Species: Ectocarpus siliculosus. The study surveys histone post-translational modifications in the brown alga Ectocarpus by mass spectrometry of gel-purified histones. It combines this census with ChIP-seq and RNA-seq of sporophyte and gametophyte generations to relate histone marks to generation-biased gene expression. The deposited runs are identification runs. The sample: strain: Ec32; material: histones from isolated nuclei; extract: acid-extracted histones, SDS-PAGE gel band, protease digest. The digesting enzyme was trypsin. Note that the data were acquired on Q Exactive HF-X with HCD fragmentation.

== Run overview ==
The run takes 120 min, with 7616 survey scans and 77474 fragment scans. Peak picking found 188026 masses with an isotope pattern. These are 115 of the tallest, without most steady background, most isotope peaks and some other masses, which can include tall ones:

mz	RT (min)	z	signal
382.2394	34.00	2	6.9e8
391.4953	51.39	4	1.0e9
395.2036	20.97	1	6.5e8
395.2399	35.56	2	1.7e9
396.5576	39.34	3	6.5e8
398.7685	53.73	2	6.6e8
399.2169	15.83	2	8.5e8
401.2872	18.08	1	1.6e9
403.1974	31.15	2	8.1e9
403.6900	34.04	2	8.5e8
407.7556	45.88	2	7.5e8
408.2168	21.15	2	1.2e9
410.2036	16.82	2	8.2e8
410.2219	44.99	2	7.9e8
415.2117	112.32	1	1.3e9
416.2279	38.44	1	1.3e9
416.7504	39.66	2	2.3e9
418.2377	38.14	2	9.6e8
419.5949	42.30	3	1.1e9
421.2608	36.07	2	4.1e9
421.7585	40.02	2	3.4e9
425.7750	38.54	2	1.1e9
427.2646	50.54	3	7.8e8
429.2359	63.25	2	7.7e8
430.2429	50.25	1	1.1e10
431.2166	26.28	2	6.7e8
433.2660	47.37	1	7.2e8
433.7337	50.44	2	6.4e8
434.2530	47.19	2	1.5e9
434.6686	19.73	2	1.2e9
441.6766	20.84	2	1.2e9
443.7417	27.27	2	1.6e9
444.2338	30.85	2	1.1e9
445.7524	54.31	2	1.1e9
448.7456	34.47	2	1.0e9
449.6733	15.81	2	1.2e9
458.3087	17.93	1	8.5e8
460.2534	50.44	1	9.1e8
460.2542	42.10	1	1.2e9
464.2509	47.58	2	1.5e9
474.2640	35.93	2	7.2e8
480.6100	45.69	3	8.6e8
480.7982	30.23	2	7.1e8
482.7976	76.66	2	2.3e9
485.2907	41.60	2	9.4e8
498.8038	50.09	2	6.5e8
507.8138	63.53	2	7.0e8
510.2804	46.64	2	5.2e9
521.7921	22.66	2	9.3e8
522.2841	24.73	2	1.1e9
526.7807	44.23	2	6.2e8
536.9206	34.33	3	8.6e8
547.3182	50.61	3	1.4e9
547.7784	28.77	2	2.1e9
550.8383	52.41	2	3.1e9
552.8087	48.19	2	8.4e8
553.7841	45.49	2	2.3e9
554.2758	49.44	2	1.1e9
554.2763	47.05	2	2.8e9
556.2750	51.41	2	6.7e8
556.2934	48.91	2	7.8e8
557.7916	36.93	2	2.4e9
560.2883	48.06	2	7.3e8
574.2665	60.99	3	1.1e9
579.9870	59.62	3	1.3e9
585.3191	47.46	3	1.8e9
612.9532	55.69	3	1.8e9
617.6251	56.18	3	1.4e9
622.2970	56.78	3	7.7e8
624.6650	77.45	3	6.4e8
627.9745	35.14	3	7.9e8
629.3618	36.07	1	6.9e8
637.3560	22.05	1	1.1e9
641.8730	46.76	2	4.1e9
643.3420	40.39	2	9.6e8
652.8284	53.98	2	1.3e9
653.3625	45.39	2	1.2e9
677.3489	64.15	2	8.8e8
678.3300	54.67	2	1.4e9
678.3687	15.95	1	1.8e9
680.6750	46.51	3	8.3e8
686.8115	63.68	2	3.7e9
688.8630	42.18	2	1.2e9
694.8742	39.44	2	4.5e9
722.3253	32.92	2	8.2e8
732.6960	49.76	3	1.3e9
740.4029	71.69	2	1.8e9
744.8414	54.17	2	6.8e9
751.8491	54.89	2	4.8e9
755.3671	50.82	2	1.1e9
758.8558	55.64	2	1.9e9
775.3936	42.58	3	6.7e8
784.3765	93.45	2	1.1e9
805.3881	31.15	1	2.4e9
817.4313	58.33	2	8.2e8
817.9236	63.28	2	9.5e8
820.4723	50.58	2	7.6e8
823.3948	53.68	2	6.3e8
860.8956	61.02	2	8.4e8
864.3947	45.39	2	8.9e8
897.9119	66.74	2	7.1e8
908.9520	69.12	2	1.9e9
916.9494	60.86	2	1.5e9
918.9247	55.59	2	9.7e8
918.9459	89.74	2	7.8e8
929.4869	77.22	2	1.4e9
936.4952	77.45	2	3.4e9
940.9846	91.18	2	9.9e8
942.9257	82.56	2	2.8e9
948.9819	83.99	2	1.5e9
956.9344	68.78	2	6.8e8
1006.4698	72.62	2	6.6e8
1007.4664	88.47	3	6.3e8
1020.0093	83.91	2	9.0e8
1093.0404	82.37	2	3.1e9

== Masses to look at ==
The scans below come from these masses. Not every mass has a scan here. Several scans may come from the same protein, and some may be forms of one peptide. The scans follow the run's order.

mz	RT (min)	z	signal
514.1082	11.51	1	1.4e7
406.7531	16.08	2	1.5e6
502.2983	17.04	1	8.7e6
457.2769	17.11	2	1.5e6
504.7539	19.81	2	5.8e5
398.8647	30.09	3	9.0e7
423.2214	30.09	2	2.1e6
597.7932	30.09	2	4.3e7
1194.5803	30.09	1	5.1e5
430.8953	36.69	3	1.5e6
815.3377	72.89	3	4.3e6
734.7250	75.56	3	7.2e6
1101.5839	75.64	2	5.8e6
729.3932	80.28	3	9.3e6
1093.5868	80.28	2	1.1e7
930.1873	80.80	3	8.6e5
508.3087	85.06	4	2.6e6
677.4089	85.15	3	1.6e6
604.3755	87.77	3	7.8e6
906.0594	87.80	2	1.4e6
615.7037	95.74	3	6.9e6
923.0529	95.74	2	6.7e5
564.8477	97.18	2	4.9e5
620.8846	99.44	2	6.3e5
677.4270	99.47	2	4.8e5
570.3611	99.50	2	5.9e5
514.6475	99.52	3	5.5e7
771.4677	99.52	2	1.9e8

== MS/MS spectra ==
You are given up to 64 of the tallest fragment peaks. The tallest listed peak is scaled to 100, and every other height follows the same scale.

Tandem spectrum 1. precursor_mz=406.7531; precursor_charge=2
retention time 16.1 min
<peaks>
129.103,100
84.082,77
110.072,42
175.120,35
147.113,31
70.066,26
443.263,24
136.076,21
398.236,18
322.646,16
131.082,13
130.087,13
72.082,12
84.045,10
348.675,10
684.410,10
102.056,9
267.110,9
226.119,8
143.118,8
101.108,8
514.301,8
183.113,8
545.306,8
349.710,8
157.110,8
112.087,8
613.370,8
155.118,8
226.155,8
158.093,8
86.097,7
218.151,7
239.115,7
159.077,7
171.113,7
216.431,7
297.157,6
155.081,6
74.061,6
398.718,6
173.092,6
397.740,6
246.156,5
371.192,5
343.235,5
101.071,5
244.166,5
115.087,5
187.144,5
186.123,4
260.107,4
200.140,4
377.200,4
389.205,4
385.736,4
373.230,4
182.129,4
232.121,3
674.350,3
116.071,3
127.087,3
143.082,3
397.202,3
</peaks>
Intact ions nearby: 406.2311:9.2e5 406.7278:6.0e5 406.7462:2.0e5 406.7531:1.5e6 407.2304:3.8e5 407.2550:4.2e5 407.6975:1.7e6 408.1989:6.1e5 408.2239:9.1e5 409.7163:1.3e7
Peptide call: KAVAPQAK (prob. 0.99)
From: 60S ribosomal protein L6 (Esi_0055_0025, D7G468)
Assignments: [(70.07, "imm. P"), (72.08, "imm. V"), (84.05, "imm. Q-NH3"), (84.08, "imm. K-NH3"), (101.07, "imm. Q"), (101.11, "a1"), (129.10, "y1-H2O"), (130.09, "y1-NH3"), (147.11, "y1"), (182.13, "b2-H2O"), (183.11, "b2-NH3"), (200.14, "b2"), (218.15, "y2"), (297.16, "APQ internal"), (443.26, "y4"), (514.30, "y5"), (613.37, "y6"), (684.41, "y7")]

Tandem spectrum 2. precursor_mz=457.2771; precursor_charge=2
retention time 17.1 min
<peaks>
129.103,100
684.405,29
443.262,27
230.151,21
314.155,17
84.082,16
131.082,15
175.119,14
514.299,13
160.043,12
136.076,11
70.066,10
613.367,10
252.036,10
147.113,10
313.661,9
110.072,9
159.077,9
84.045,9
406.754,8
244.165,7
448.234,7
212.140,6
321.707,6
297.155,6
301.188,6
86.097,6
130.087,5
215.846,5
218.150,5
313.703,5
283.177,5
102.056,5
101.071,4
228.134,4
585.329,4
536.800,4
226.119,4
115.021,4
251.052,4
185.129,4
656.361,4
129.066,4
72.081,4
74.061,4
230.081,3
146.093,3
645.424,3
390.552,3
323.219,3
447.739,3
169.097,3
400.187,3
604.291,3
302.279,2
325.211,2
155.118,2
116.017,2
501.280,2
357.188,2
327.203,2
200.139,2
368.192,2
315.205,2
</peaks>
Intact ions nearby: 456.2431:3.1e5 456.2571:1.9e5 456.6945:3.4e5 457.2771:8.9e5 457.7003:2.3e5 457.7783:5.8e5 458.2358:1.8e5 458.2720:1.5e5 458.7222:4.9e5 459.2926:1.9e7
Relative to scan 1, the neutral mass is about 101.05 Da heavier. Recurring here: that scan's y1, y2, y4, y5, y6 and y7. Shifted by that mass: scan 1's b2 to 301.19 (b3 here).
Peptide call: TKAVAPQAK (prob. 0.99)
From: 60S ribosomal protein L6 (Esi_0055_0025, D7G468)
Assignments: [(70.07, "imm. P"), (72.08, "imm. V"), (74.06, "a1"), (84.05, "imm. Q-NH3"), (84.08, "imm. K-NH3"), (101.07, "imm. Q"), (129.10, "y1-H2O"), (130.09, "y1-NH3"), (147.11, "y1"), (200.14, "y2-H2O"), (212.14, "b2-H2O"), (218.15, "y2"), (230.15, "b2"), (283.18, "b3-H2O"), (297.16, "APQ internal"), (301.19, "b3"), (368.19, "APQA internal"), (406.75, "y8^2+"), (443.26, "y4"), (514.30, "y5"), (613.37, "y6"), (684.41, "y7")]

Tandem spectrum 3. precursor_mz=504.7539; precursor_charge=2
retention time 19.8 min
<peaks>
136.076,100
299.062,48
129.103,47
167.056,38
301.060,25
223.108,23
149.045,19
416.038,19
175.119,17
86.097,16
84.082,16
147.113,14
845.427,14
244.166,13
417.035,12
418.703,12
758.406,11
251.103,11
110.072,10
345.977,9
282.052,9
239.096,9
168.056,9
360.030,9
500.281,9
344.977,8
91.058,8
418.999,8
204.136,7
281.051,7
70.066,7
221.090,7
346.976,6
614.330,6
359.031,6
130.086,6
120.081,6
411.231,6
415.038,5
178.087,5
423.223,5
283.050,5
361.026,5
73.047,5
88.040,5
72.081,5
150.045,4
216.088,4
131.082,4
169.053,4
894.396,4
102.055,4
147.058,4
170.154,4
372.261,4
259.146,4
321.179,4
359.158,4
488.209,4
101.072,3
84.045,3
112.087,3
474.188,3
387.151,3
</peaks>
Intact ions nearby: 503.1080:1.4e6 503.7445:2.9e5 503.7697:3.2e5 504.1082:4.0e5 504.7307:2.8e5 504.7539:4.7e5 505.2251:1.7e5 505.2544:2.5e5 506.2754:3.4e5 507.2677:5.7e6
Peptide call: YSGDDVKPK (prob. 0.75) or something else (prob. 0.25)
From: 60S ribosomal protein L6 (Esi_0055_0025, D7G468), if the peptide is right
Assignments: [(70.07, "imm. P"), (72.08, "imm. V"), (84.08, "imm. K-NH3"), (88.04, "imm. D"), (129.10, "y1-H2O"), (130.09, "y1-NH3"), (136.08, "imm. Y"), (147.11, "y1"), (223.11, "a2"), (244.17, "y2"), (251.10, "b2"), (372.26, "y3"), (387.15, "GDDV internal"), (423.22, "y8^2+"), (758.41, "y7")]

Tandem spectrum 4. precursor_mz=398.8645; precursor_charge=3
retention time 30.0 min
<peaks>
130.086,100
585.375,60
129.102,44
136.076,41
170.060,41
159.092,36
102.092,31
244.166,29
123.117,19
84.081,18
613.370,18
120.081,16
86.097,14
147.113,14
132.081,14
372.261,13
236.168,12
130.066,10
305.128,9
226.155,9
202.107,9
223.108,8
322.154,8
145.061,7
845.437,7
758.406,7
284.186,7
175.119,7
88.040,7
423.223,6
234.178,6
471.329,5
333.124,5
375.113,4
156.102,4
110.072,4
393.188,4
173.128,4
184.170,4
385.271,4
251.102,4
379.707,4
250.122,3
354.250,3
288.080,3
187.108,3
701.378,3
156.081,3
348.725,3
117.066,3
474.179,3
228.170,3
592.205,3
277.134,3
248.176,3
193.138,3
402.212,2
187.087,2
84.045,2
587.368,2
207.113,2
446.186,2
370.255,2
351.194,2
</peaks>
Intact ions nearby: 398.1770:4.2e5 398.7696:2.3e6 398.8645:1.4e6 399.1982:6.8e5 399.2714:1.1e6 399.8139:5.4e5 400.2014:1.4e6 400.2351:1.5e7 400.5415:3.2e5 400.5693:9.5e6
Peptide call: WYSGDDVKPK (prob. 0.99)
From: 60S ribosomal protein L6 (Esi_0055_0025, D7G468)
Assignments: [(84.08, "imm. K-NH3"), (88.04, "imm. D"), (129.10, "y1-H2O"), (130.09, "y1-NH3"), (136.08, "imm. Y"), (147.11, "y1"), (159.09, "imm. W"), (226.16, "y2-H2O"), (236.17, "y4^2+"), (244.17, "y2"), (288.08, "GDD internal"), (322.15, "a2"), (351.19, "y6^2+"), (354.25, "y3-H2O"), (372.26, "y3"), (375.11, "SGDD internal"), (379.71, "y7^2+"), (393.19, "p-NH3^3+"), (423.22, "y8^2+"), (471.33, "y4"), (701.38, "y6"), (758.41, "y7"), (845.44, "y8")]

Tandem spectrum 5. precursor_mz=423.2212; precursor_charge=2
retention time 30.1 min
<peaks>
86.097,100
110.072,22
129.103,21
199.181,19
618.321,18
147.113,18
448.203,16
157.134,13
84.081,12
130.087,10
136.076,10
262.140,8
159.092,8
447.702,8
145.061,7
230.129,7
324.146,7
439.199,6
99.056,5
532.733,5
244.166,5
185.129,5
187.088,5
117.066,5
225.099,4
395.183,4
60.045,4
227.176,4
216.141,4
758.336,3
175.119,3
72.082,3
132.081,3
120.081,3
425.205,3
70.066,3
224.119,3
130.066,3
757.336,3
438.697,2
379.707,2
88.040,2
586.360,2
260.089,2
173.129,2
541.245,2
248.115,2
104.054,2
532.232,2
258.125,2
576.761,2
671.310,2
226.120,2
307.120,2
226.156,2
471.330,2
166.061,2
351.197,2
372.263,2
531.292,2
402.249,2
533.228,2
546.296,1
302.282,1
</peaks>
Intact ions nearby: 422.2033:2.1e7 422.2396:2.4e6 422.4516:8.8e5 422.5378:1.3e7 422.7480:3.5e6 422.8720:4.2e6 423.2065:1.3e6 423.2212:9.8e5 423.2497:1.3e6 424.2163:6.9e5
Compared with scan 4, this peptide measures about 349.14 Da lighter. The two peak together, so the shorter may have broken off the longer in the ion source. The peaks in common include that scan's y1, y2, y3, y4, y6^2+ and y7^2+.
Peptide call: SGDDVKPK (prob. 0.98)
From: 60S ribosomal protein L6 (Esi_0055_0025, D7G468)
Assignments: [(60.05, "a1"), (70.07, "imm. P"), (72.08, "imm. V"), (84.08, "imm. K-NH3"), (88.04, "imm. D"), (117.07, "a2"), (129.10, "y1-H2O"), (130.09, "y1-NH3"), (145.06, "b2"), (147.11, "y1"), (226.16, "y2-H2O"), (244.17, "y2"), (260.09, "b3"), (351.20, "y6^2+"), (372.26, "y3"), (379.71, "y7^2+"), (471.33, "y4"), (586.36, "y5")]

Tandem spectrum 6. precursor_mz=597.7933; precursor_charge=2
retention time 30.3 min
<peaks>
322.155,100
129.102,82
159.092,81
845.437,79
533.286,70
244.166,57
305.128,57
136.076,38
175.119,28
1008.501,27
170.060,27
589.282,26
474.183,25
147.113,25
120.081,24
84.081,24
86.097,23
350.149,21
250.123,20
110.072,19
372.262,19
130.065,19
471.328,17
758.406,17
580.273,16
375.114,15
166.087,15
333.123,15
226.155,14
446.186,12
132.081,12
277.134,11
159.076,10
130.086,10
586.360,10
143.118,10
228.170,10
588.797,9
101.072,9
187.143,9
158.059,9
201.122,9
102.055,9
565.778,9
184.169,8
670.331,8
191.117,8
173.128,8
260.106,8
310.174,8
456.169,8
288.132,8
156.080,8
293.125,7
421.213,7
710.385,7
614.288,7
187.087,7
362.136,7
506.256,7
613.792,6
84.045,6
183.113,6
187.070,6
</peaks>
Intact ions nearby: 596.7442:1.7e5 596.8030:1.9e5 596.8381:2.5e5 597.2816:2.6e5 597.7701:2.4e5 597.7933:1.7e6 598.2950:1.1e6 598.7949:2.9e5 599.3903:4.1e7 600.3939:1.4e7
Same neutral mass as scan 4, in a different charge state and at about the same time. Shared peaks include scan 4's y1, y2, y3, y4, y7 and y8.
Peptide call: WYSGDDVKPK (prob. 0.99)
From: 60S ribosomal protein L6 (Esi_0055_0025, D7G468)
Assignments: [(84.08, "imm. K-NH3"), (129.10, "y1-H2O"), (130.09, "y1-NH3"), (136.08, "imm. Y"), (147.11, "y1"), (159.09, "imm. W"), (226.16, "y2-H2O"), (228.17, "VK internal"), (244.17, "y2"), (322.16, "a2"), (350.15, "b2"), (372.26, "y3"), (375.11, "SGDD internal"), (471.33, "y4"), (586.36, "y5"), (589.28, "p-NH3^2+"), (758.41, "y7"), (845.44, "y8"), (1008.50, "y9")]

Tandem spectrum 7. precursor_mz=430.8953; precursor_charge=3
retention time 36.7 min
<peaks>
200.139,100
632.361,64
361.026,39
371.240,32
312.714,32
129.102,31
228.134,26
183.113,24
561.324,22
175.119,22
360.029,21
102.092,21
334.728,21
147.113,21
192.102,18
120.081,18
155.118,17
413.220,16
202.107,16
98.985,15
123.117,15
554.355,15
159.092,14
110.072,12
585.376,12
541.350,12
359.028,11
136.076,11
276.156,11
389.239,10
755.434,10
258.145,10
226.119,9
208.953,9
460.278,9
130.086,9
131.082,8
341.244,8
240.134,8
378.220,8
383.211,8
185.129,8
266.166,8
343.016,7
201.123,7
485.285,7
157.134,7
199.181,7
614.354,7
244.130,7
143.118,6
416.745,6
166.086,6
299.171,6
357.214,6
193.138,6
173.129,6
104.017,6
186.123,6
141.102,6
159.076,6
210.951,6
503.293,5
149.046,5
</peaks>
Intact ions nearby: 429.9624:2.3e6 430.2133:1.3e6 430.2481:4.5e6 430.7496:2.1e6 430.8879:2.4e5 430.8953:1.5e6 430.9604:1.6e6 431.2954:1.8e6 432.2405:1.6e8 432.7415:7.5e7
Peptide call: GSWQHGGPIPVR (prob. 0.50) or LTC(+57.02)ATAGLLNEK (prob. 0.05) or something else (prob. 0.45)
More than one sequence is compatible with the scan.
From: CRAL-TRIO domain-containing protein (Esi_0006_0107, D8LQH2), if the peptide is right
Assignments, taking the likeliest candidate: [(110.07, "imm. H"), (159.09, "imm. W"), (175.12, "y1"), (186.12, "y3^2+"), (371.24, "y3"), (416.75, "y8^2+")]

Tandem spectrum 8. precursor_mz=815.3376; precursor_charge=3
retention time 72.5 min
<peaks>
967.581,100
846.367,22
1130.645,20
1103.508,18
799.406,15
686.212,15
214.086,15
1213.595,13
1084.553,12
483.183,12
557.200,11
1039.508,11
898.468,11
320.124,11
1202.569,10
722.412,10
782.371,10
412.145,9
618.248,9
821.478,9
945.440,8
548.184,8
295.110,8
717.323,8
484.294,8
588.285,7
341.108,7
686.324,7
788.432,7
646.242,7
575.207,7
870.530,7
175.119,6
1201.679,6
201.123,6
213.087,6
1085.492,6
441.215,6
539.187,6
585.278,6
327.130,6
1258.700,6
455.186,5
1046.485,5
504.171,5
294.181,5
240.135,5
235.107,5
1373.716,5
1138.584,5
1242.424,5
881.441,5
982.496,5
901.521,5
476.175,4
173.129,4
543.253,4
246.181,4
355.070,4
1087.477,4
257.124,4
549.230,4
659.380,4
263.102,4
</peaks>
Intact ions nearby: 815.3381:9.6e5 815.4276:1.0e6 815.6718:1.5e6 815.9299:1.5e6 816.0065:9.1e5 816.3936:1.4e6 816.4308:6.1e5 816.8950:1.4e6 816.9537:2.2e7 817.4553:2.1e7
Peptide call: no confident match

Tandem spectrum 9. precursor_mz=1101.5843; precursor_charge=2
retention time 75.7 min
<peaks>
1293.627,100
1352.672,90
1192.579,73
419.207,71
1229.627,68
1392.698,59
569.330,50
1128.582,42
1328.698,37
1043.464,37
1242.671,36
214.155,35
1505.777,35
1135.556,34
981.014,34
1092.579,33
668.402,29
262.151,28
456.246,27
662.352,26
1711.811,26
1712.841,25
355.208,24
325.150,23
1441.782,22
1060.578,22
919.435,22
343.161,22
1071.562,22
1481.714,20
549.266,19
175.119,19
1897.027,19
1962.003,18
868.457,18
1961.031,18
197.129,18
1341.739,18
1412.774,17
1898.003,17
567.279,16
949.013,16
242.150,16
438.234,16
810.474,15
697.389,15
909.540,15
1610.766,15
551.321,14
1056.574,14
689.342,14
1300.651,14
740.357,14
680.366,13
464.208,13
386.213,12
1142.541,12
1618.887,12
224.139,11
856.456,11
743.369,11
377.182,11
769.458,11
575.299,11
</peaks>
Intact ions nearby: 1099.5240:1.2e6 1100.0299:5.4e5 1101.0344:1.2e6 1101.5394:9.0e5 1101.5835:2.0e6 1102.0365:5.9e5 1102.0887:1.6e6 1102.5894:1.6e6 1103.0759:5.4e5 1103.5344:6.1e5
Peptide call: QLPSGTLLVTGPYSVNGVPM(+15.99)R (prob. 0.99)
From: 60S ribosomal protein L6 (Esi_0055_0025, D7G468)
Assignments: [(175.12, "y1"), (214.16, "a2"), (224.14, "b2-H2O"), (242.15, "b2"), (343.16, "PSGT internal"), (355.21, "y3-CH4SO"), (419.21, "y3"), (456.25, "PSGTL internal"), (567.28, "b6-NH3"), (569.33, "PSGTLL internal"), (575.30, "y5"), (680.37, "b7-NH3"), (689.34, "y6"), (697.39, "b7"), (810.47, "b8"), (909.54, "b9"), (949.01, "y19-CH4SO^2+"), (981.01, "y19^2+"), (1071.56, "y10-CH4SO"), (1092.58, "p-H2O^2+"), (1128.58, "y11-CH4SO"), (1135.56, "y10"), (1192.58, "y11"), (1229.63, "y12-CH4SO"), (1293.63, "y12"), (1328.70, "y13-CH4SO"), (1392.70, "y13"), (1441.78, "y14-CH4SO"), (1505.78, "y14"), (1897.03, "y19-CH4SO"), (1961.03, "y19")]

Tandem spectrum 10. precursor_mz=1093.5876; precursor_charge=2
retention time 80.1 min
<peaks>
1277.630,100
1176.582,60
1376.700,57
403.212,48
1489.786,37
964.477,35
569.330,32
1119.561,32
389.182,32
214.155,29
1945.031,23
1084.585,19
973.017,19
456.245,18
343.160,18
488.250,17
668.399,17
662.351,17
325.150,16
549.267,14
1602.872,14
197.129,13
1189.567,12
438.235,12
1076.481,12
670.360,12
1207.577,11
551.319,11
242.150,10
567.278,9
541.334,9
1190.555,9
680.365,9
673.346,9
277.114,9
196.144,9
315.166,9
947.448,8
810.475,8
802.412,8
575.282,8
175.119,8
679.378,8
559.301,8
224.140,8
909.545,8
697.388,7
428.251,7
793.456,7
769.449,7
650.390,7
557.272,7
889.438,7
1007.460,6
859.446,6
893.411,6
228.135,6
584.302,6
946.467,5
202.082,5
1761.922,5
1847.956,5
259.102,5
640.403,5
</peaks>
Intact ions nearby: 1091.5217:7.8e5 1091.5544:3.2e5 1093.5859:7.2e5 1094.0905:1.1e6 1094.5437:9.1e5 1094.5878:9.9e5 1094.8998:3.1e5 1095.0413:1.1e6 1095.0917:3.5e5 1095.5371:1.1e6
Against scan 9, the neutral mass is about 15.99 Da lighter. Shared peaks include scan 9's b2, b7, b8, b9 and y1. Moved by the same mass: that scan's y3 to 403.21, y5 to 559.30, y6 to 673.35, y10 to 1119.56, y11 to 1176.58.
Peptide call: QLPSGTLLVTGPYSVNGVPMR (prob. 0.99)
From: 60S ribosomal protein L6 (Esi_0055_0025, D7G468)
Assignments: [(175.12, "y1"), (197.13, "VP internal"), (214.16, "a2"), (224.14, "b2-H2O"), (242.15, "b2"), (343.16, "PSGT internal"), (403.21, "y3"), (456.25, "PSGTL internal"), (559.30, "y5"), (567.28, "b6-NH3"), (569.33, "PSGTLL internal"), (584.30, "b6"), (673.35, "y6"), (679.38, "b7-H2O"), (680.37, "b7-NH3"), (697.39, "b7"), (810.48, "b8"), (859.45, "y8"), (909.55, "b9"), (973.02, "y19^2+"), (1084.59, "p-H2O^2+"), (1119.56, "y10"), (1176.58, "y11"), (1277.63, "y12"), (1376.70, "y13"), (1489.79, "y14"), (1602.87, "y15"), (1847.96, "y18"), (1945.03, "y19")]

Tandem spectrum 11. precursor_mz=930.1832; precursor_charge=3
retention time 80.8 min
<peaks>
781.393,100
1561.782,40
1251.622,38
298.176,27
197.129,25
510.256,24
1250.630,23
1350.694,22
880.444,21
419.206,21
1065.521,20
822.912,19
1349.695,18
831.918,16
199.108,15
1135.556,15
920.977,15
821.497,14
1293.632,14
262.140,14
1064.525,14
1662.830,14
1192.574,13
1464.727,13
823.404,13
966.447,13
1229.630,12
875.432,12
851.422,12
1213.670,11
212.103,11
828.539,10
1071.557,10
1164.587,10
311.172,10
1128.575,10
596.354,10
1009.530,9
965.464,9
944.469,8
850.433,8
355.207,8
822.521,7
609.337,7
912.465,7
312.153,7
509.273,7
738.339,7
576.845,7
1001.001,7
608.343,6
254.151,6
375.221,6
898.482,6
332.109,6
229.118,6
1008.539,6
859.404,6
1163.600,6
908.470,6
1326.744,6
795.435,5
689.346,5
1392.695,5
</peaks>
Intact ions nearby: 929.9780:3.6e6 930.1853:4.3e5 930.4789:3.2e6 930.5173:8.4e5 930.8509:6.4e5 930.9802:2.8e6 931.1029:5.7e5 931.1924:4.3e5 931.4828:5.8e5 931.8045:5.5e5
Relative to scan 9, the neutral mass is about 586.37 Da heavier. Shared peaks include that scan's y3, y6, y10, y11, y12 and y13. Shifted by that mass: scan 9's b2 to 828.54 (b7 here).
Peptide call: VVFLKQLPSGTLLVTGPYSVNGVPM(+15.99)R (prob. 0.90)
From: 60S ribosomal protein L6 (Esi_0055_0025, D7G468)
Assignments: [(355.21, "y3-CH4SO"), (419.21, "y3"), (576.85, "b11-H2O^2+"), (689.35, "y6"), (828.54, "b7"), (875.43, "y8"), (880.44, "y17-NH3^2+"), (1071.56, "y10-CH4SO"), (1128.58, "y11-CH4SO"), (1135.56, "y10"), (1192.57, "y11"), (1213.67, "y23-NH3^2+"), (1229.63, "y12-CH4SO"), (1293.63, "y12"), (1392.70, "y13")]

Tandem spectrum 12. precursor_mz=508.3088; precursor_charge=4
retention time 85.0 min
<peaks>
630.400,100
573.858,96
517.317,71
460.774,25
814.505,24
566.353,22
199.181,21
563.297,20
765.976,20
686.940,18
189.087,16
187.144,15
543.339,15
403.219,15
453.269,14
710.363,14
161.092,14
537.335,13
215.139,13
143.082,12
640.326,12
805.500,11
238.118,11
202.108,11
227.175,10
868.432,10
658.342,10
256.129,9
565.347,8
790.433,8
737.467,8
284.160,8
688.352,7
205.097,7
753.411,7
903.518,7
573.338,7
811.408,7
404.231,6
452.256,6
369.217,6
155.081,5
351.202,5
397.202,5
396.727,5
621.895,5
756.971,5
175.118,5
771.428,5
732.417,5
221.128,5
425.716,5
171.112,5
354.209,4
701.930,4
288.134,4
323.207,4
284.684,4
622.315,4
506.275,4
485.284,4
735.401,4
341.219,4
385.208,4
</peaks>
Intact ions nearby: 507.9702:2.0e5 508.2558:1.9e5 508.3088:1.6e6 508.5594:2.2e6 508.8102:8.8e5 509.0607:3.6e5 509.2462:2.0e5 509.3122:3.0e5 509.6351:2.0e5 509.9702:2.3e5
Peptide call: STITPGTILILLSGRFRGK (prob. 0.99)
From: 60S ribosomal protein L6 (Esi_0055_0025, D7G468)
Assignments: [(155.08, "PG internal"), (161.09, "a2"), (187.14, "TI-CO internal"), (189.09, "b2"), (199.18, "IL-CO internal"), (215.14, "TI internal"), (227.18, "IL internal"), (238.12, "TPG-H2O internal"), (256.13, "TPG internal"), (284.16, "b3-H2O"), (385.21, "b4-H2O"), (403.22, "b4"), (404.23, "y7^2+"), (452.26, "y8-NH3^2+"), (460.77, "y8^2+"), (517.32, "y9^2+"), (543.34, "y15^3+"), (565.35, "y10-NH3^2+"), (573.86, "y10^2+"), (630.40, "y11^2+"), (640.33, "b7-H2O"), (658.34, "b7"), (686.94, "y12^2+"), (737.47, "y13^2+"), (753.41, "b8-H2O"), (756.97, "y14-H2O^2+"), (765.98, "y14^2+"), (771.43, "b8"), (790.43, "y7-NH3"), (805.50, "y15-H2O^2+"), (814.51, "y15^2+"), (903.52, "y8-NH3")]

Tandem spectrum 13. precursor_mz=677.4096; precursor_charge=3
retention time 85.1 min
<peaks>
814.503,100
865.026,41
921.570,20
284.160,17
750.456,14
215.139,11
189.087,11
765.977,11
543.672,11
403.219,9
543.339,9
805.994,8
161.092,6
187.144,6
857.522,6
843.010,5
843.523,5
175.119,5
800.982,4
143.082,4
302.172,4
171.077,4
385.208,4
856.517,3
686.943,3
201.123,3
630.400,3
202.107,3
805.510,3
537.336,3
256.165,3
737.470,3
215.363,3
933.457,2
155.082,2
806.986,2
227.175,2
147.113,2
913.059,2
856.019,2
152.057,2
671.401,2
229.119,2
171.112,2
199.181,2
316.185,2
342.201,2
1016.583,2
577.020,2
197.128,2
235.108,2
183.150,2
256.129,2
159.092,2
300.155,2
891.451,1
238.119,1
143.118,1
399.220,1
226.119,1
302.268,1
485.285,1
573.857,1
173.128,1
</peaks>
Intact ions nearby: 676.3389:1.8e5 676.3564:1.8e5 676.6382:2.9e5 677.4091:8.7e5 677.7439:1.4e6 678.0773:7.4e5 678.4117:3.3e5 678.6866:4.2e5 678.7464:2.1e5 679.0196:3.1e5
The same neutral mass as scan 12, at another charge and at about the same time. Shared peaks include that scan's b2, b4, y10^2+, y11^2+, y12^2+, y13^2+, y14^2+ and y15^2+.
Peptide call: STITPGTILILLSGRFRGK (prob. 0.99)
From: 60S ribosomal protein L6 (Esi_0055_0025, D7G468)
Assignments: [(147.11, "y1"), (155.08, "PG internal"), (161.09, "a2"), (171.08, "b2-H2O"), (173.13, "LS-CO internal"), (187.14, "TI-CO internal"), (189.09, "b2"), (197.13, "TI-H2O internal"), (199.18, "IL-CO internal"), (201.12, "LS internal"), (215.14, "TI internal"), (227.18, "IL internal"), (238.12, "TPG-H2O internal"), (256.13, "TPG internal"), (284.16, "b3-H2O"), (302.17, "b3"), (316.19, "TIT internal"), (385.21, "b4-H2O"), (403.22, "b4"), (573.86, "y10^2+"), (577.02, "y16^3+"), (630.40, "y11^2+"), (671.40, "p-H2O^3+"), (686.94, "y12^2+"), (737.47, "y13^2+"), (765.98, "y14^2+"), (805.99, "y15-NH3^2+"), (814.50, "y15^2+"), (856.02, "y16-H2O^2+"), (856.52, "y16-NH3^2+"), (865.03, "y16^2+"), (913.06, "y17-NH3^2+"), (921.57, "y17^2+")]

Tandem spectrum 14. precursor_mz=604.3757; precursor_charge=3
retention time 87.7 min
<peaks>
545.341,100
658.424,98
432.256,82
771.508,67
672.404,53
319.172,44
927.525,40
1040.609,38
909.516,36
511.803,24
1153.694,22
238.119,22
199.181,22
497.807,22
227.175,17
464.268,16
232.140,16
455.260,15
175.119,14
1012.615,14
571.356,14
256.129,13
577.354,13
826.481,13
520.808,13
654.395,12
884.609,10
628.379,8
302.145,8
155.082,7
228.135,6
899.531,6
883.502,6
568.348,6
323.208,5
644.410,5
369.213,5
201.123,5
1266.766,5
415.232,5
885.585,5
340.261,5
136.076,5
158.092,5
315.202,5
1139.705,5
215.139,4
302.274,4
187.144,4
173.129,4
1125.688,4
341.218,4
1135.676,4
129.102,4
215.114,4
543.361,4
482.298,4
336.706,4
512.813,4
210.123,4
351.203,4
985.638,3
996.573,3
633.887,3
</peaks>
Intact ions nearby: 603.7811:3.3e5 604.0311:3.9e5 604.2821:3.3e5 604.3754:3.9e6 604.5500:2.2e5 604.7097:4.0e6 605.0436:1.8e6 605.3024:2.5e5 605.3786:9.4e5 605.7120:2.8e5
Peptide call: LRSTITPGTILILLSGR (prob. 0.99)
From: 60S ribosomal protein L6 (Esi_0055_0025, D7G468)
Assignments: [(155.08, "PG internal"), (158.09, "y1-NH3"), (173.13, "LS-CO internal"), (175.12, "y1"), (187.14, "TI-CO internal"), (199.18, "IL-CO internal"), (201.12, "LS internal"), (215.11, "y2-NH3"), (215.14, "TI internal"), (227.18, "IL internal"), (232.14, "y2"), (238.12, "TPG-H2O internal"), (256.13, "TPG internal"), (302.15, "y3-NH3"), (319.17, "y3"), (336.71, "b6^2+"), (340.26, "ILI internal"), (369.21, "ITPG internal"), (415.23, "y4-NH3"), (432.26, "y4"), (455.26, "b9-H2O^2+"), (464.27, "b9^2+"), (482.30, "PGTIL internal"), (511.80, "b10-H2O^2+"), (520.81, "b10^2+"), (543.36, "a5"), (545.34, "y5"), (568.35, "b11-H2O^2+"), (571.36, "b5"), (577.35, "b11^2+"), (633.89, "b12^2+"), (644.41, "a6"), (654.40, "b6-H2O"), (658.42, "y6"), (672.40, "b6"), (771.51, "y7"), (826.48, "b8"), (899.53, "a9"), (909.52, "b9-H2O"), (927.53, "b9"), (985.64, "y9"), (1012.62, "a10"), (1040.61, "b10"), (1135.68, "b11-H2O"), (1139.71, "y11"), (1153.69, "b11")]

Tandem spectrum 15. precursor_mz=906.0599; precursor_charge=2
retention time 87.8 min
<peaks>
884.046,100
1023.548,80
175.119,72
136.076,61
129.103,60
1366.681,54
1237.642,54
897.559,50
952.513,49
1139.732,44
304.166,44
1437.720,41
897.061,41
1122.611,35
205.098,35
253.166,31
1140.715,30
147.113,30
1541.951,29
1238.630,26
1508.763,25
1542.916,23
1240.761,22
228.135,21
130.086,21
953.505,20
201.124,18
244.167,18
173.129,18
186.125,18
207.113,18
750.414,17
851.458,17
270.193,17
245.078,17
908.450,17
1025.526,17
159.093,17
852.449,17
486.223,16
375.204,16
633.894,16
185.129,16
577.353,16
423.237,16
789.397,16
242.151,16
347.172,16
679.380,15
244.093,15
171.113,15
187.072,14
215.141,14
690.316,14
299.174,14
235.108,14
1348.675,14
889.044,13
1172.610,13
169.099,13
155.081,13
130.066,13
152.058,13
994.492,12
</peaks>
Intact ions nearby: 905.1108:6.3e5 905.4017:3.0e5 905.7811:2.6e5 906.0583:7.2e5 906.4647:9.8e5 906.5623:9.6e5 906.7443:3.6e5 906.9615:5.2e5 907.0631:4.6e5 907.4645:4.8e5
Same neutral mass as scan 14, in a different charge state and at about the same time. Recurring here: scan 14's b11^2+, b12^2+ and y1.
Peptide call: LRSTITPGTILILLSGR (prob. 0.90)
From: 60S ribosomal protein L6 (Esi_0055_0025, D7G468)
Assignments: [(175.12, "y1"), (253.17, "b2-NH3"), (270.19, "b2"), (577.35, "b11^2+"), (633.89, "b12^2+"), (897.06, "p-H2O^2+"), (897.56, "p-H2O^2+ iso1"), (1240.76, "y12")]
Further peaks fit a co-eluting peptide: FGVAAEDVATTAYEIVR, 2+, precursor 906.46. Ions: b2 205.10, b3 304.17, b4 375.20, y5 679.38, b7 690.32, y6 750.41, y8 952.51, y9 1023.55, y10 1122.61, y11 1237.64, y12 1366.68, y13 1437.72, y14 1508.76

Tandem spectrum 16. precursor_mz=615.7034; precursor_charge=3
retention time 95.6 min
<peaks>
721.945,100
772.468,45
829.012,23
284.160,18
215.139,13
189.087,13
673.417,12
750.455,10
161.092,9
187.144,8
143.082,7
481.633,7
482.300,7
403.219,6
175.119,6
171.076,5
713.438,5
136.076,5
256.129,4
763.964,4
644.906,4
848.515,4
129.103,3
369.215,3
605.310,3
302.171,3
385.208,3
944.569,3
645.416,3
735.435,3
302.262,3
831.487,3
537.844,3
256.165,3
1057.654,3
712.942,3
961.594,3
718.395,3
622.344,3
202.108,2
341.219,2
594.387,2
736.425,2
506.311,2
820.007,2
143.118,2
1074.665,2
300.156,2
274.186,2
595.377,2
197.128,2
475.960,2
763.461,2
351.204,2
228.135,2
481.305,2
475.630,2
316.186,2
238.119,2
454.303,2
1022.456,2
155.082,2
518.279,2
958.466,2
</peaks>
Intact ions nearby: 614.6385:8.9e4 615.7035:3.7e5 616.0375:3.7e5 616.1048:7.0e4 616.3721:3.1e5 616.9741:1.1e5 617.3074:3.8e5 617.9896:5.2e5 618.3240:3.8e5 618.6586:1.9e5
Against scan 12, the neutral mass is about 185.12 Da lighter. Shared peaks include that scan's b2 and b4. Shifted by that mass, divided by the ion's charge: scan 12's y10^2+ to 481.31 (y8^2+ here), y11^2+ to 537.84 (y9^2+ here), y12^2+ to 594.39 (y10^2+ here), y13^2+ to 644.91 (y11^2+ here), y14^2+ to 673.42 (y12^2+ here).
Peptide call: STITPGTILILLSGRFR (prob. 0.99)
From: 60S ribosomal protein L6 (Esi_0055_0025, D7G468)
Assignments: [(155.08, "PG internal"), (161.09, "a2"), (171.08, "b2-H2O"), (175.12, "y1"), (187.14, "TI-CO internal"), (189.09, "b2"), (197.13, "TI-H2O internal"), (215.14, "TI internal"), (238.12, "TPG-H2O internal"), (256.13, "TPG internal"), (284.16, "b3-H2O"), (302.17, "b3"), (316.19, "TIT internal"), (369.22, "ITPG internal"), (385.21, "b4-H2O"), (403.22, "b4"), (481.31, "y8^2+"), (482.30, "PGTIL internal"), (518.28, "y4-NH3"), (537.84, "y9^2+"), (594.39, "y10^2+"), (595.38, "PGTILI internal"), (605.31, "y5-NH3"), (622.34, "y5"), (644.91, "y11^2+"), (673.42, "y12^2+"), (712.94, "y13-H2O^2+"), (713.44, "y13-NH3^2+"), (718.40, "y6-NH3"), (721.95, "y13^2+"), (735.44, "y6"), (763.46, "y14-H2O^2+"), (763.96, "y14-NH3^2+"), (772.47, "y14^2+"), (820.01, "y15-H2O^2+"), (829.01, "y15^2+"), (831.49, "y7-NH3"), (848.52, "y7"), (944.57, "y8-NH3"), (961.59, "y8"), (1057.65, "y9-NH3"), (1074.67, "y9")]

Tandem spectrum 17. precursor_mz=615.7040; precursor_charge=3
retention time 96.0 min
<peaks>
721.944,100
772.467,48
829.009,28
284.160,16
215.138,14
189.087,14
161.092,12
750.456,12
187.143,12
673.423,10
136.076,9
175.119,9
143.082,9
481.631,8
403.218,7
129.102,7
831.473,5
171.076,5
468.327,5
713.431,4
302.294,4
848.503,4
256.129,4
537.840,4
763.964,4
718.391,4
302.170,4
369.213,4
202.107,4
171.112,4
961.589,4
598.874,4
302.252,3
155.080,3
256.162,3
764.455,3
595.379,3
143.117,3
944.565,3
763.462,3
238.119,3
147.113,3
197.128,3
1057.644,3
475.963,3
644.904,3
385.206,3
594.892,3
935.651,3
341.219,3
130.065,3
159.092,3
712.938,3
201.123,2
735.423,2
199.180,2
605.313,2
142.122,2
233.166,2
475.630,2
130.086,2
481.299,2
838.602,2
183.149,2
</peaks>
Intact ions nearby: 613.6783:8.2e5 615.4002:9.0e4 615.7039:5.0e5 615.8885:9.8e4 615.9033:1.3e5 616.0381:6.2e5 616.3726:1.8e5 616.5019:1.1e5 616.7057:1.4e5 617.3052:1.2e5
The same precursor as scan 16 and at about the same time. Shared peaks include scan 16's y8, y8^2+, y9^2+, y11^2+, y12^2+, y13^2+, y14^2+ and y15^2+.
Peptide call: STITPGTILILLSGRFR (prob. 0.99)
From: 60S ribosomal protein L6 (Esi_0055_0025, D7G468)
Assignments: [(155.08, "PG internal"), (161.09, "a2"), (171.08, "b2-H2O"), (175.12, "y1"), (187.14, "TI-CO internal"), (189.09, "b2"), (197.13, "TI-H2O internal"), (201.12, "LS internal"), (215.14, "TI internal"), (238.12, "TPG-H2O internal"), (256.13, "TPG internal"), (284.16, "b3-H2O"), (302.17, "b3"), (369.21, "ITPG internal"), (385.21, "b4-H2O"), (403.22, "b4"), (481.30, "y8^2+"), (537.84, "y9^2+"), (595.38, "PGTILI internal"), (605.31, "y5-NH3"), (644.90, "y11^2+"), (673.42, "y12^2+"), (712.94, "y13-H2O^2+"), (713.43, "y13-NH3^2+"), (718.39, "y6-NH3"), (721.94, "y13^2+"), (735.42, "y6"), (763.46, "y14-H2O^2+"), (763.96, "y14-H2O^2+ iso1"), (772.47, "y14^2+"), (829.01, "y15^2+"), (831.47, "y7-NH3"), (848.50, "y7"), (944.57, "y8-NH3"), (961.59, "y8"), (1057.64, "y9-NH3")]

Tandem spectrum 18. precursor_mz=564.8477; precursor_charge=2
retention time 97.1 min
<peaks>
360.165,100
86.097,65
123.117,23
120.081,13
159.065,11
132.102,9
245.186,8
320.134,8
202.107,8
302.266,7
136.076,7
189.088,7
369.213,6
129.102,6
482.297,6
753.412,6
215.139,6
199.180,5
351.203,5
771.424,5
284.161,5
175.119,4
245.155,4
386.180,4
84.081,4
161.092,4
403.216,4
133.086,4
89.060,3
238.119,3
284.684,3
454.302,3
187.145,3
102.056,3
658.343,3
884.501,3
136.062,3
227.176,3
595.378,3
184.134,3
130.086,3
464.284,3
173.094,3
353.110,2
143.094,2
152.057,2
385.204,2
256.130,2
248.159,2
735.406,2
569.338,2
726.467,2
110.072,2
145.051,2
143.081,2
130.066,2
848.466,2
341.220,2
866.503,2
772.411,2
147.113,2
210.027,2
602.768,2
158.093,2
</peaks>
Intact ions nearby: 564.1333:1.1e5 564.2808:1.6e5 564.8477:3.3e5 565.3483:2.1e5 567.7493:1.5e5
Relative to scan 16, this peptide measures about 716.41 Da lighter. Recurring here: that scan's b2 and b4. Moved by the same mass: that scan's y7 to 132.10 (y1 here), y8 to 245.19 (y2 here).
Peptide call: STITPGTILIL (prob. 0.99)
From: 60S ribosomal protein L6 (Esi_0055_0025, D7G468)
Assignments: [(86.10, "imm. L/I"), (132.10, "y1"), (161.09, "a2"), (189.09, "b2"), (227.18, "y2-H2O"), (238.12, "TPG-H2O internal"), (245.19, "y2"), (256.13, "TPG internal"), (284.16, "b3-H2O"), (369.21, "ITPG internal"), (385.20, "b4-H2O"), (403.22, "b4"), (482.30, "PGTIL internal"), (595.38, "PGTILI internal"), (658.34, "b7"), (726.47, "y7"), (753.41, "b8-H2O"), (771.42, "b8"), (866.50, "b9-H2O"), (884.50, "b9")]

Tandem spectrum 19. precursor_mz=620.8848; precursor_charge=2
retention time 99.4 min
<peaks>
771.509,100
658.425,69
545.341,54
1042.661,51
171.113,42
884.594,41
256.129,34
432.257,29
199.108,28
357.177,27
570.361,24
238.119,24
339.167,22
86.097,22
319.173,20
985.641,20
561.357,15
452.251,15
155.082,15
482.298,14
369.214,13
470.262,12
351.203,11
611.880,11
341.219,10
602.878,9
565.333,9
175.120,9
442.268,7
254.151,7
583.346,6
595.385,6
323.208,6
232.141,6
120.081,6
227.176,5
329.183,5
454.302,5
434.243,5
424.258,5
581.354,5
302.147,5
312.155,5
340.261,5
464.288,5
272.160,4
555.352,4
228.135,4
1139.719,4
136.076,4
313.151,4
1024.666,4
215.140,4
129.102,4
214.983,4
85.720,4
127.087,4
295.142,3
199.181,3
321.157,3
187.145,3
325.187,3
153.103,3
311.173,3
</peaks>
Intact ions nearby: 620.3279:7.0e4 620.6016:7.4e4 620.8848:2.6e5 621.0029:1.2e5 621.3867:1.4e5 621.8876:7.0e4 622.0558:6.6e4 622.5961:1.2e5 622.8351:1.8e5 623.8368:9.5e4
Against scan 14, the neutral mass is about 570.35 Da lighter. The peaks in common include scan 14's y2, y3, y4, y5, y6, y7, y9 and y11. Moved by the same mass: that scan's b8 to 256.13 (b3 here), b9 to 357.18 (b4 here), b10 to 470.26 (b5 here), b11 to 583.35 (b6 here).
Peptide call: TPGTILILLSGR (prob. 0.99)
From: 60S ribosomal protein L6 (Esi_0055_0025, D7G468)
Assignments: [(86.10, "imm. L/I"), (127.09, "PG-CO internal"), (155.08, "PG internal"), (171.11, "a2"), (175.12, "y1"), (187.15, "TI-CO internal"), (199.11, "b2"), (199.18, "IL-CO internal"), (215.14, "TI internal"), (227.18, "IL internal"), (228.14, "a3"), (232.14, "y2"), (238.12, "b3-H2O"), (254.15, "GTI-H2O internal"), (256.13, "b3"), (272.16, "GTI internal"), (302.15, "y3-NH3"), (319.17, "y3"), (329.18, "a4"), (339.17, "b4-H2O"), (340.26, "ILI internal"), (357.18, "b4"), (369.21, "PGTI internal"), (432.26, "y4"), (442.27, "a5"), (452.25, "b5-H2O"), (470.26, "b5"), (482.30, "PGTIL internal"), (545.34, "y5"), (555.35, "a6"), (561.36, "y11-H2O^2+"), (565.33, "b6-H2O"), (570.36, "y11^2+"), (583.35, "b6"), (595.39, "PGTILI internal"), (611.88, "p-H2O^2+"), (658.43, "y6"), (771.51, "y7"), (884.59, "y8"), (985.64, "y9"), (1042.66, "y10"), (1139.72, "y11")]

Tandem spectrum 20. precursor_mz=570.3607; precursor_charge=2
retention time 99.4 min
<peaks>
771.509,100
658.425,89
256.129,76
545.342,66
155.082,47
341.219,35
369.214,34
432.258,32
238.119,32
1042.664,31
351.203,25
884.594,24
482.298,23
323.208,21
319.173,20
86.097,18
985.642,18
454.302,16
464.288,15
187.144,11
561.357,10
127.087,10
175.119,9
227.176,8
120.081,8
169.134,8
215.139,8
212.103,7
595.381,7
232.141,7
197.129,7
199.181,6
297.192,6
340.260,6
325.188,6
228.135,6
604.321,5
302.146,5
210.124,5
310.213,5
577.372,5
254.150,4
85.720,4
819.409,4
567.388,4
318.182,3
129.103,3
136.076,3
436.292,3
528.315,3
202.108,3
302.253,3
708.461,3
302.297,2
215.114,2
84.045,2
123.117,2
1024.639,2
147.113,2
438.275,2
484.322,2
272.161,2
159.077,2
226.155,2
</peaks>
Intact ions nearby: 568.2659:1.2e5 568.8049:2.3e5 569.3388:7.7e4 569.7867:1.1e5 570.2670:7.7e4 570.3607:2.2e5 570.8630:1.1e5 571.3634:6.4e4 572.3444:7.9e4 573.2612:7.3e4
Compared with scan 19, the neutral mass is about 101.05 Da lighter. Shared peaks include that scan's y3, y4, y5, y6, y7, y8, y9 and y10. Moved by the same mass: scan 19's b3 to 155.08 (b2 here), b4 to 256.13 (b3 here), b5 to 369.21 (b4 here), b6 to 482.30 (b5 here).
Peptide call: PGTILILLSGR (prob. 0.99)
From: 60S ribosomal protein L6 (Esi_0055_0025, D7G468)
Assignments: [(86.10, "imm. L/I"), (127.09, "a2"), (155.08, "b2"), (159.08, "GT internal"), (175.12, "y1"), (187.14, "TI-CO internal"), (197.13, "TI-H2O internal"), (199.18, "IL-CO internal"), (215.11, "y2-NH3"), (215.14, "TI internal"), (227.18, "IL internal"), (228.14, "a3"), (232.14, "y2"), (238.12, "b3-H2O"), (254.15, "GTI-H2O internal"), (256.13, "b3"), (272.16, "GTI internal"), (302.15, "y3-NH3"), (319.17, "y3"), (340.26, "ILI internal"), (341.22, "a4"), (351.20, "b4-H2O"), (369.21, "b4"), (432.26, "y4"), (454.30, "a5"), (464.29, "b5-H2O"), (482.30, "b5"), (484.32, "y9-H2O^2+"), (528.32, "y5-NH3"), (545.34, "y5"), (561.36, "p-H2O^2+"), (567.39, "a6"), (577.37, "b6-H2O"), (595.38, "b6"), (658.43, "y6"), (708.46, "b7"), (771.51, "y7"), (884.59, "y8"), (985.64, "y9"), (1042.66, "y10")]

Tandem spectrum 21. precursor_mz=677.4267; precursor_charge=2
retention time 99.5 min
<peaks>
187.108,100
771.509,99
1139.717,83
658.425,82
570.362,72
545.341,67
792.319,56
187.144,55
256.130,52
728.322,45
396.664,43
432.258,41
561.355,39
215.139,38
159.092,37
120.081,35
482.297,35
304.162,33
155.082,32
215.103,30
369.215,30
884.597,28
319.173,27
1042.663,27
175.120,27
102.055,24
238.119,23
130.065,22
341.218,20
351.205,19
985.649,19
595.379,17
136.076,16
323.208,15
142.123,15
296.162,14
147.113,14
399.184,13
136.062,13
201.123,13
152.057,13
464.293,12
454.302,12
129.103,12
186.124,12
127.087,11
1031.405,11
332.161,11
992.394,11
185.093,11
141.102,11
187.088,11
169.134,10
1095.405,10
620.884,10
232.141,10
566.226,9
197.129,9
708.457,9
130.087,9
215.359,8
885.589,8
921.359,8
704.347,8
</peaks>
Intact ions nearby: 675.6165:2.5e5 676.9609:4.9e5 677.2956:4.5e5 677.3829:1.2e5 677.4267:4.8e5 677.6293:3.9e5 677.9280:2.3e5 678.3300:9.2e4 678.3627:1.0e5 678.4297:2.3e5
Against scan 19, the neutral mass is about 113.08 Da heavier. The two peak together, so the shorter may have broken off the longer in the ion source. Shared peaks include that scan's y5, y6, y7, y8, y9, y10, y11 and y11^2+. Shifted by that mass: scan 19's b3 to 369.22 (b4 here).
Peptide call: ITPGTILILLSGR (prob. 0.99)
From: 60S ribosomal protein L6 (Esi_0055_0025, D7G468)
Assignments: [(127.09, "PG-CO internal"), (155.08, "PG internal"), (175.12, "y1"), (187.14, "a2"), (197.13, "b2-H2O"), (201.12, "LS internal"), (215.14, "b2"), (232.14, "y2"), (238.12, "TPG-H2O internal"), (256.13, "TPG internal"), (319.17, "y3"), (341.22, "a4"), (351.21, "b4-H2O"), (369.22, "b4"), (432.26, "y4"), (482.30, "PGTIL internal"), (545.34, "y5"), (561.36, "y11-H2O^2+"), (570.36, "y11^2+"), (595.38, "PGTILI internal"), (620.88, "y12^2+"), (658.43, "y6"), (771.51, "y7"), (884.60, "y8"), (985.65, "y9"), (1042.66, "y10"), (1139.72, "y11")]

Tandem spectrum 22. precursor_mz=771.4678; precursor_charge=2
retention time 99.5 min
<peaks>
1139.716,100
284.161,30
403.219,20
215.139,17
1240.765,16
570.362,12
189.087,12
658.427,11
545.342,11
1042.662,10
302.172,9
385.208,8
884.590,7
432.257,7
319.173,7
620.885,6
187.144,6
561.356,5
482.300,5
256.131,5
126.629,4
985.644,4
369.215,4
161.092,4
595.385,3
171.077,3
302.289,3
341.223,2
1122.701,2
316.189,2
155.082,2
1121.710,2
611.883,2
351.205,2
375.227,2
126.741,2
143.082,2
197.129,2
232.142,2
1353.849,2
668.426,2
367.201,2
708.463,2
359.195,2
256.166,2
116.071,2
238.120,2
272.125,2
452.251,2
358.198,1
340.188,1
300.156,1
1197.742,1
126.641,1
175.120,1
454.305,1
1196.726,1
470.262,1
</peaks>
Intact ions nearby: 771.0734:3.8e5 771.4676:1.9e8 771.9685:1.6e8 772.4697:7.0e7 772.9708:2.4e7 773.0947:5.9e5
Relative to scan 21, the neutral mass is about 188.08 Da heavier. Recurring here: that scan's y5, y6, y8, y9, y10, y11, y11^2+ and y12^2+. Shifted by that mass: scan 21's b2 to 403.22 (b4 here).
Peptide call: STITPGTILILLSGR (prob. 0.99)
From: 60S ribosomal protein L6 (Esi_0055_0025, D7G468)
Assignments: [(155.08, "PG internal"), (161.09, "a2"), (171.08, "b2-H2O"), (175.12, "y1"), (187.14, "TI-CO internal"), (189.09, "b2"), (197.13, "TI-H2O internal"), (215.14, "TI internal"), (232.14, "y2"), (238.12, "TPG-H2O internal"), (256.13, "TPG internal"), (284.16, "b3-H2O"), (302.17, "b3"), (316.19, "TIT internal"), (319.17, "y3"), (369.22, "ITPG internal"), (375.23, "a4"), (385.21, "b4-H2O"), (403.22, "b4"), (432.26, "y4"), (482.30, "PGTIL internal"), (545.34, "y5"), (561.36, "y11-H2O^2+"), (570.36, "y11^2+"), (595.39, "PGTILI internal"), (611.88, "y12-H2O^2+"), (620.89, "y12^2+"), (658.43, "y6"), (668.43, "y13-H2O^2+"), (884.59, "y8"), (985.64, "y9"), (1042.66, "y10"), (1121.71, "y11-H2O"), (1122.70, "y11-NH3"), (1139.72, "y11"), (1240.77, "y12"), (1353.85, "y13")]

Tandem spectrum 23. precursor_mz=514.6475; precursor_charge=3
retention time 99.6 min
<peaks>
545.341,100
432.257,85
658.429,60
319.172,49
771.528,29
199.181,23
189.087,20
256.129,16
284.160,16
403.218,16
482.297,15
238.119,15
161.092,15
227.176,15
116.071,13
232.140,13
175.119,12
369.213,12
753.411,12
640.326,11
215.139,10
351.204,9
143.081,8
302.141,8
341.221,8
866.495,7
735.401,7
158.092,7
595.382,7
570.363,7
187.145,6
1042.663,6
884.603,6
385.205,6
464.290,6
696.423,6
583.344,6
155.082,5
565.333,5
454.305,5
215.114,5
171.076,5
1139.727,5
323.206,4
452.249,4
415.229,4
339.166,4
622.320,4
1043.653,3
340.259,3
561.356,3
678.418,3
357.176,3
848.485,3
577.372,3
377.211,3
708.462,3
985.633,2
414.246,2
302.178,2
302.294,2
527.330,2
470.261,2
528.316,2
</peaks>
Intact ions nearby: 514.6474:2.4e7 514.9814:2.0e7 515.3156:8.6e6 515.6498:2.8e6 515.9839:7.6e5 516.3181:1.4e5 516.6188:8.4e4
Same neutral mass as scan 22, in a different charge state and at about the same time. The peaks in common include scan 22's y2, y3, y4, y5, y6, y9, y10 and y11^2+.
Peptide call: STITPGTILILLSGR (prob. 0.99)
From: 60S ribosomal protein L6 (Esi_0055_0025, D7G468)
Assignments: [(155.08, "PG internal"), (158.09, "y1-NH3"), (161.09, "a2"), (171.08, "b2-H2O"), (175.12, "y1"), (187.15, "TI-CO internal"), (189.09, "b2"), (199.18, "IL-CO internal"), (215.11, "y2-NH3"), (215.14, "TI internal"), (227.18, "IL internal"), (232.14, "y2"), (238.12, "TPG-H2O internal"), (256.13, "TPG internal"), (284.16, "b3-H2O"), (319.17, "y3"), (340.26, "ILI internal"), (357.18, "TPGT internal"), (369.21, "ITPG internal"), (385.21, "b4-H2O"), (403.22, "b4"), (414.25, "y4-H2O"), (415.23, "y4-NH3"), (432.26, "y4"), (482.30, "PGTIL internal"), (527.33, "y5-H2O"), (528.32, "y5-NH3"), (545.34, "y5"), (561.36, "y11-H2O^2+"), (570.36, "y11^2+"), (595.38, "PGTILI internal"), (640.33, "b7-H2O"), (658.43, "y6"), (753.41, "b8-H2O"), (866.50, "b9-H2O"), (985.63, "y9"), (1042.66, "y10")]

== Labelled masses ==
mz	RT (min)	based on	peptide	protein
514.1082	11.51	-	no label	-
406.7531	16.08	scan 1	KAVAPQAK	60S ribosomal protein L6 (D7G468)
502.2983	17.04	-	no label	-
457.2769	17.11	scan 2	TKAVAPQAK	60S ribosomal protein L6 (D7G468)
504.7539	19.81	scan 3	YSGDDVKPK (uncertain)	60S ribosomal protein L6 (D7G468), if the peptide is right
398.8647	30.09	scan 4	WYSGDDVKPK	60S ribosomal protein L6 (D7G468)
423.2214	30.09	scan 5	SGDDVKPK	60S ribosomal protein L6 (D7G468)
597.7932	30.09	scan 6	WYSGDDVKPK	60S ribosomal protein L6 (D7G468)
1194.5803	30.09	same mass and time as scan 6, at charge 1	WYSGDDVKPK	60S ribosomal protein L6 (D7G468)
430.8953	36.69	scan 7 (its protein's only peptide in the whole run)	GSWQHGGPIPVR (uncertain)	CRAL-TRIO domain-containing protein (D8LQH2), if the peptide is right (rests on one peptide)
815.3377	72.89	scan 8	no label	-
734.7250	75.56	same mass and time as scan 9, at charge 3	QLPSGTLLVTGPYSVNGVPM(+15.99)R	60S ribosomal protein L6 (D7G468)
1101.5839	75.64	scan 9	QLPSGTLLVTGPYSVNGVPM(+15.99)R	60S ribosomal protein L6 (D7G468)
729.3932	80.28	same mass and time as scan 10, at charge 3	QLPSGTLLVTGPYSVNGVPMR	60S ribosomal protein L6 (D7G468)
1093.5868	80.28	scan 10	QLPSGTLLVTGPYSVNGVPMR	60S ribosomal protein L6 (D7G468)
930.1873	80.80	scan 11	VVFLKQLPSGTLLVTGPYSVNGVPM(+15.99)R	60S ribosomal protein L6 (D7G468)
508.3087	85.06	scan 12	STITPGTILILLSGRFRGK	60S ribosomal protein L6 (D7G468)
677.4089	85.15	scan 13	STITPGTILILLSGRFRGK	60S ribosomal protein L6 (D7G468)
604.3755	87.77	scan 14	LRSTITPGTILILLSGR	60S ribosomal protein L6 (D7G468)
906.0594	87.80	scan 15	LRSTITPGTILILLSGR	60S ribosomal protein L6 (D7G468)
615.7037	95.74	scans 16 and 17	STITPGTILILLSGRFR	60S ribosomal protein L6 (D7G468)
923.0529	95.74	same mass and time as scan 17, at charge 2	STITPGTILILLSGRFR	60S ribosomal protein L6 (D7G468)
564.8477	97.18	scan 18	STITPGTILIL	60S ribosomal protein L6 (D7G468)
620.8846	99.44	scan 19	TPGTILILLSGR	60S ribosomal protein L6 (D7G468)
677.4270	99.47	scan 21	ITPGTILILLSGR	60S ribosomal protein L6 (D7G468)
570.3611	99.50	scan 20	PGTILILLSGR	60S ribosomal protein L6 (D7G468)
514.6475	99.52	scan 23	STITPGTILILLSGR	60S ribosomal protein L6 (D7G468)
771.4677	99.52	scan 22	STITPGTILILLSGR	60S ribosomal protein L6 (D7G468)

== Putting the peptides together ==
- Scans 1, 2, 4, 5, 6, 9, 10, 11, 12, 13, 14, 15, 16, 17, 18, 19, 20, 21, 22 and 23: 14 peptides of 60S ribosomal protein L6 (Esi_0055_0025, D7G468). These scans cover residues 2-10, 14-23, 34-54 and 56-81 of its 179 residues. Scan 3 may belong here too.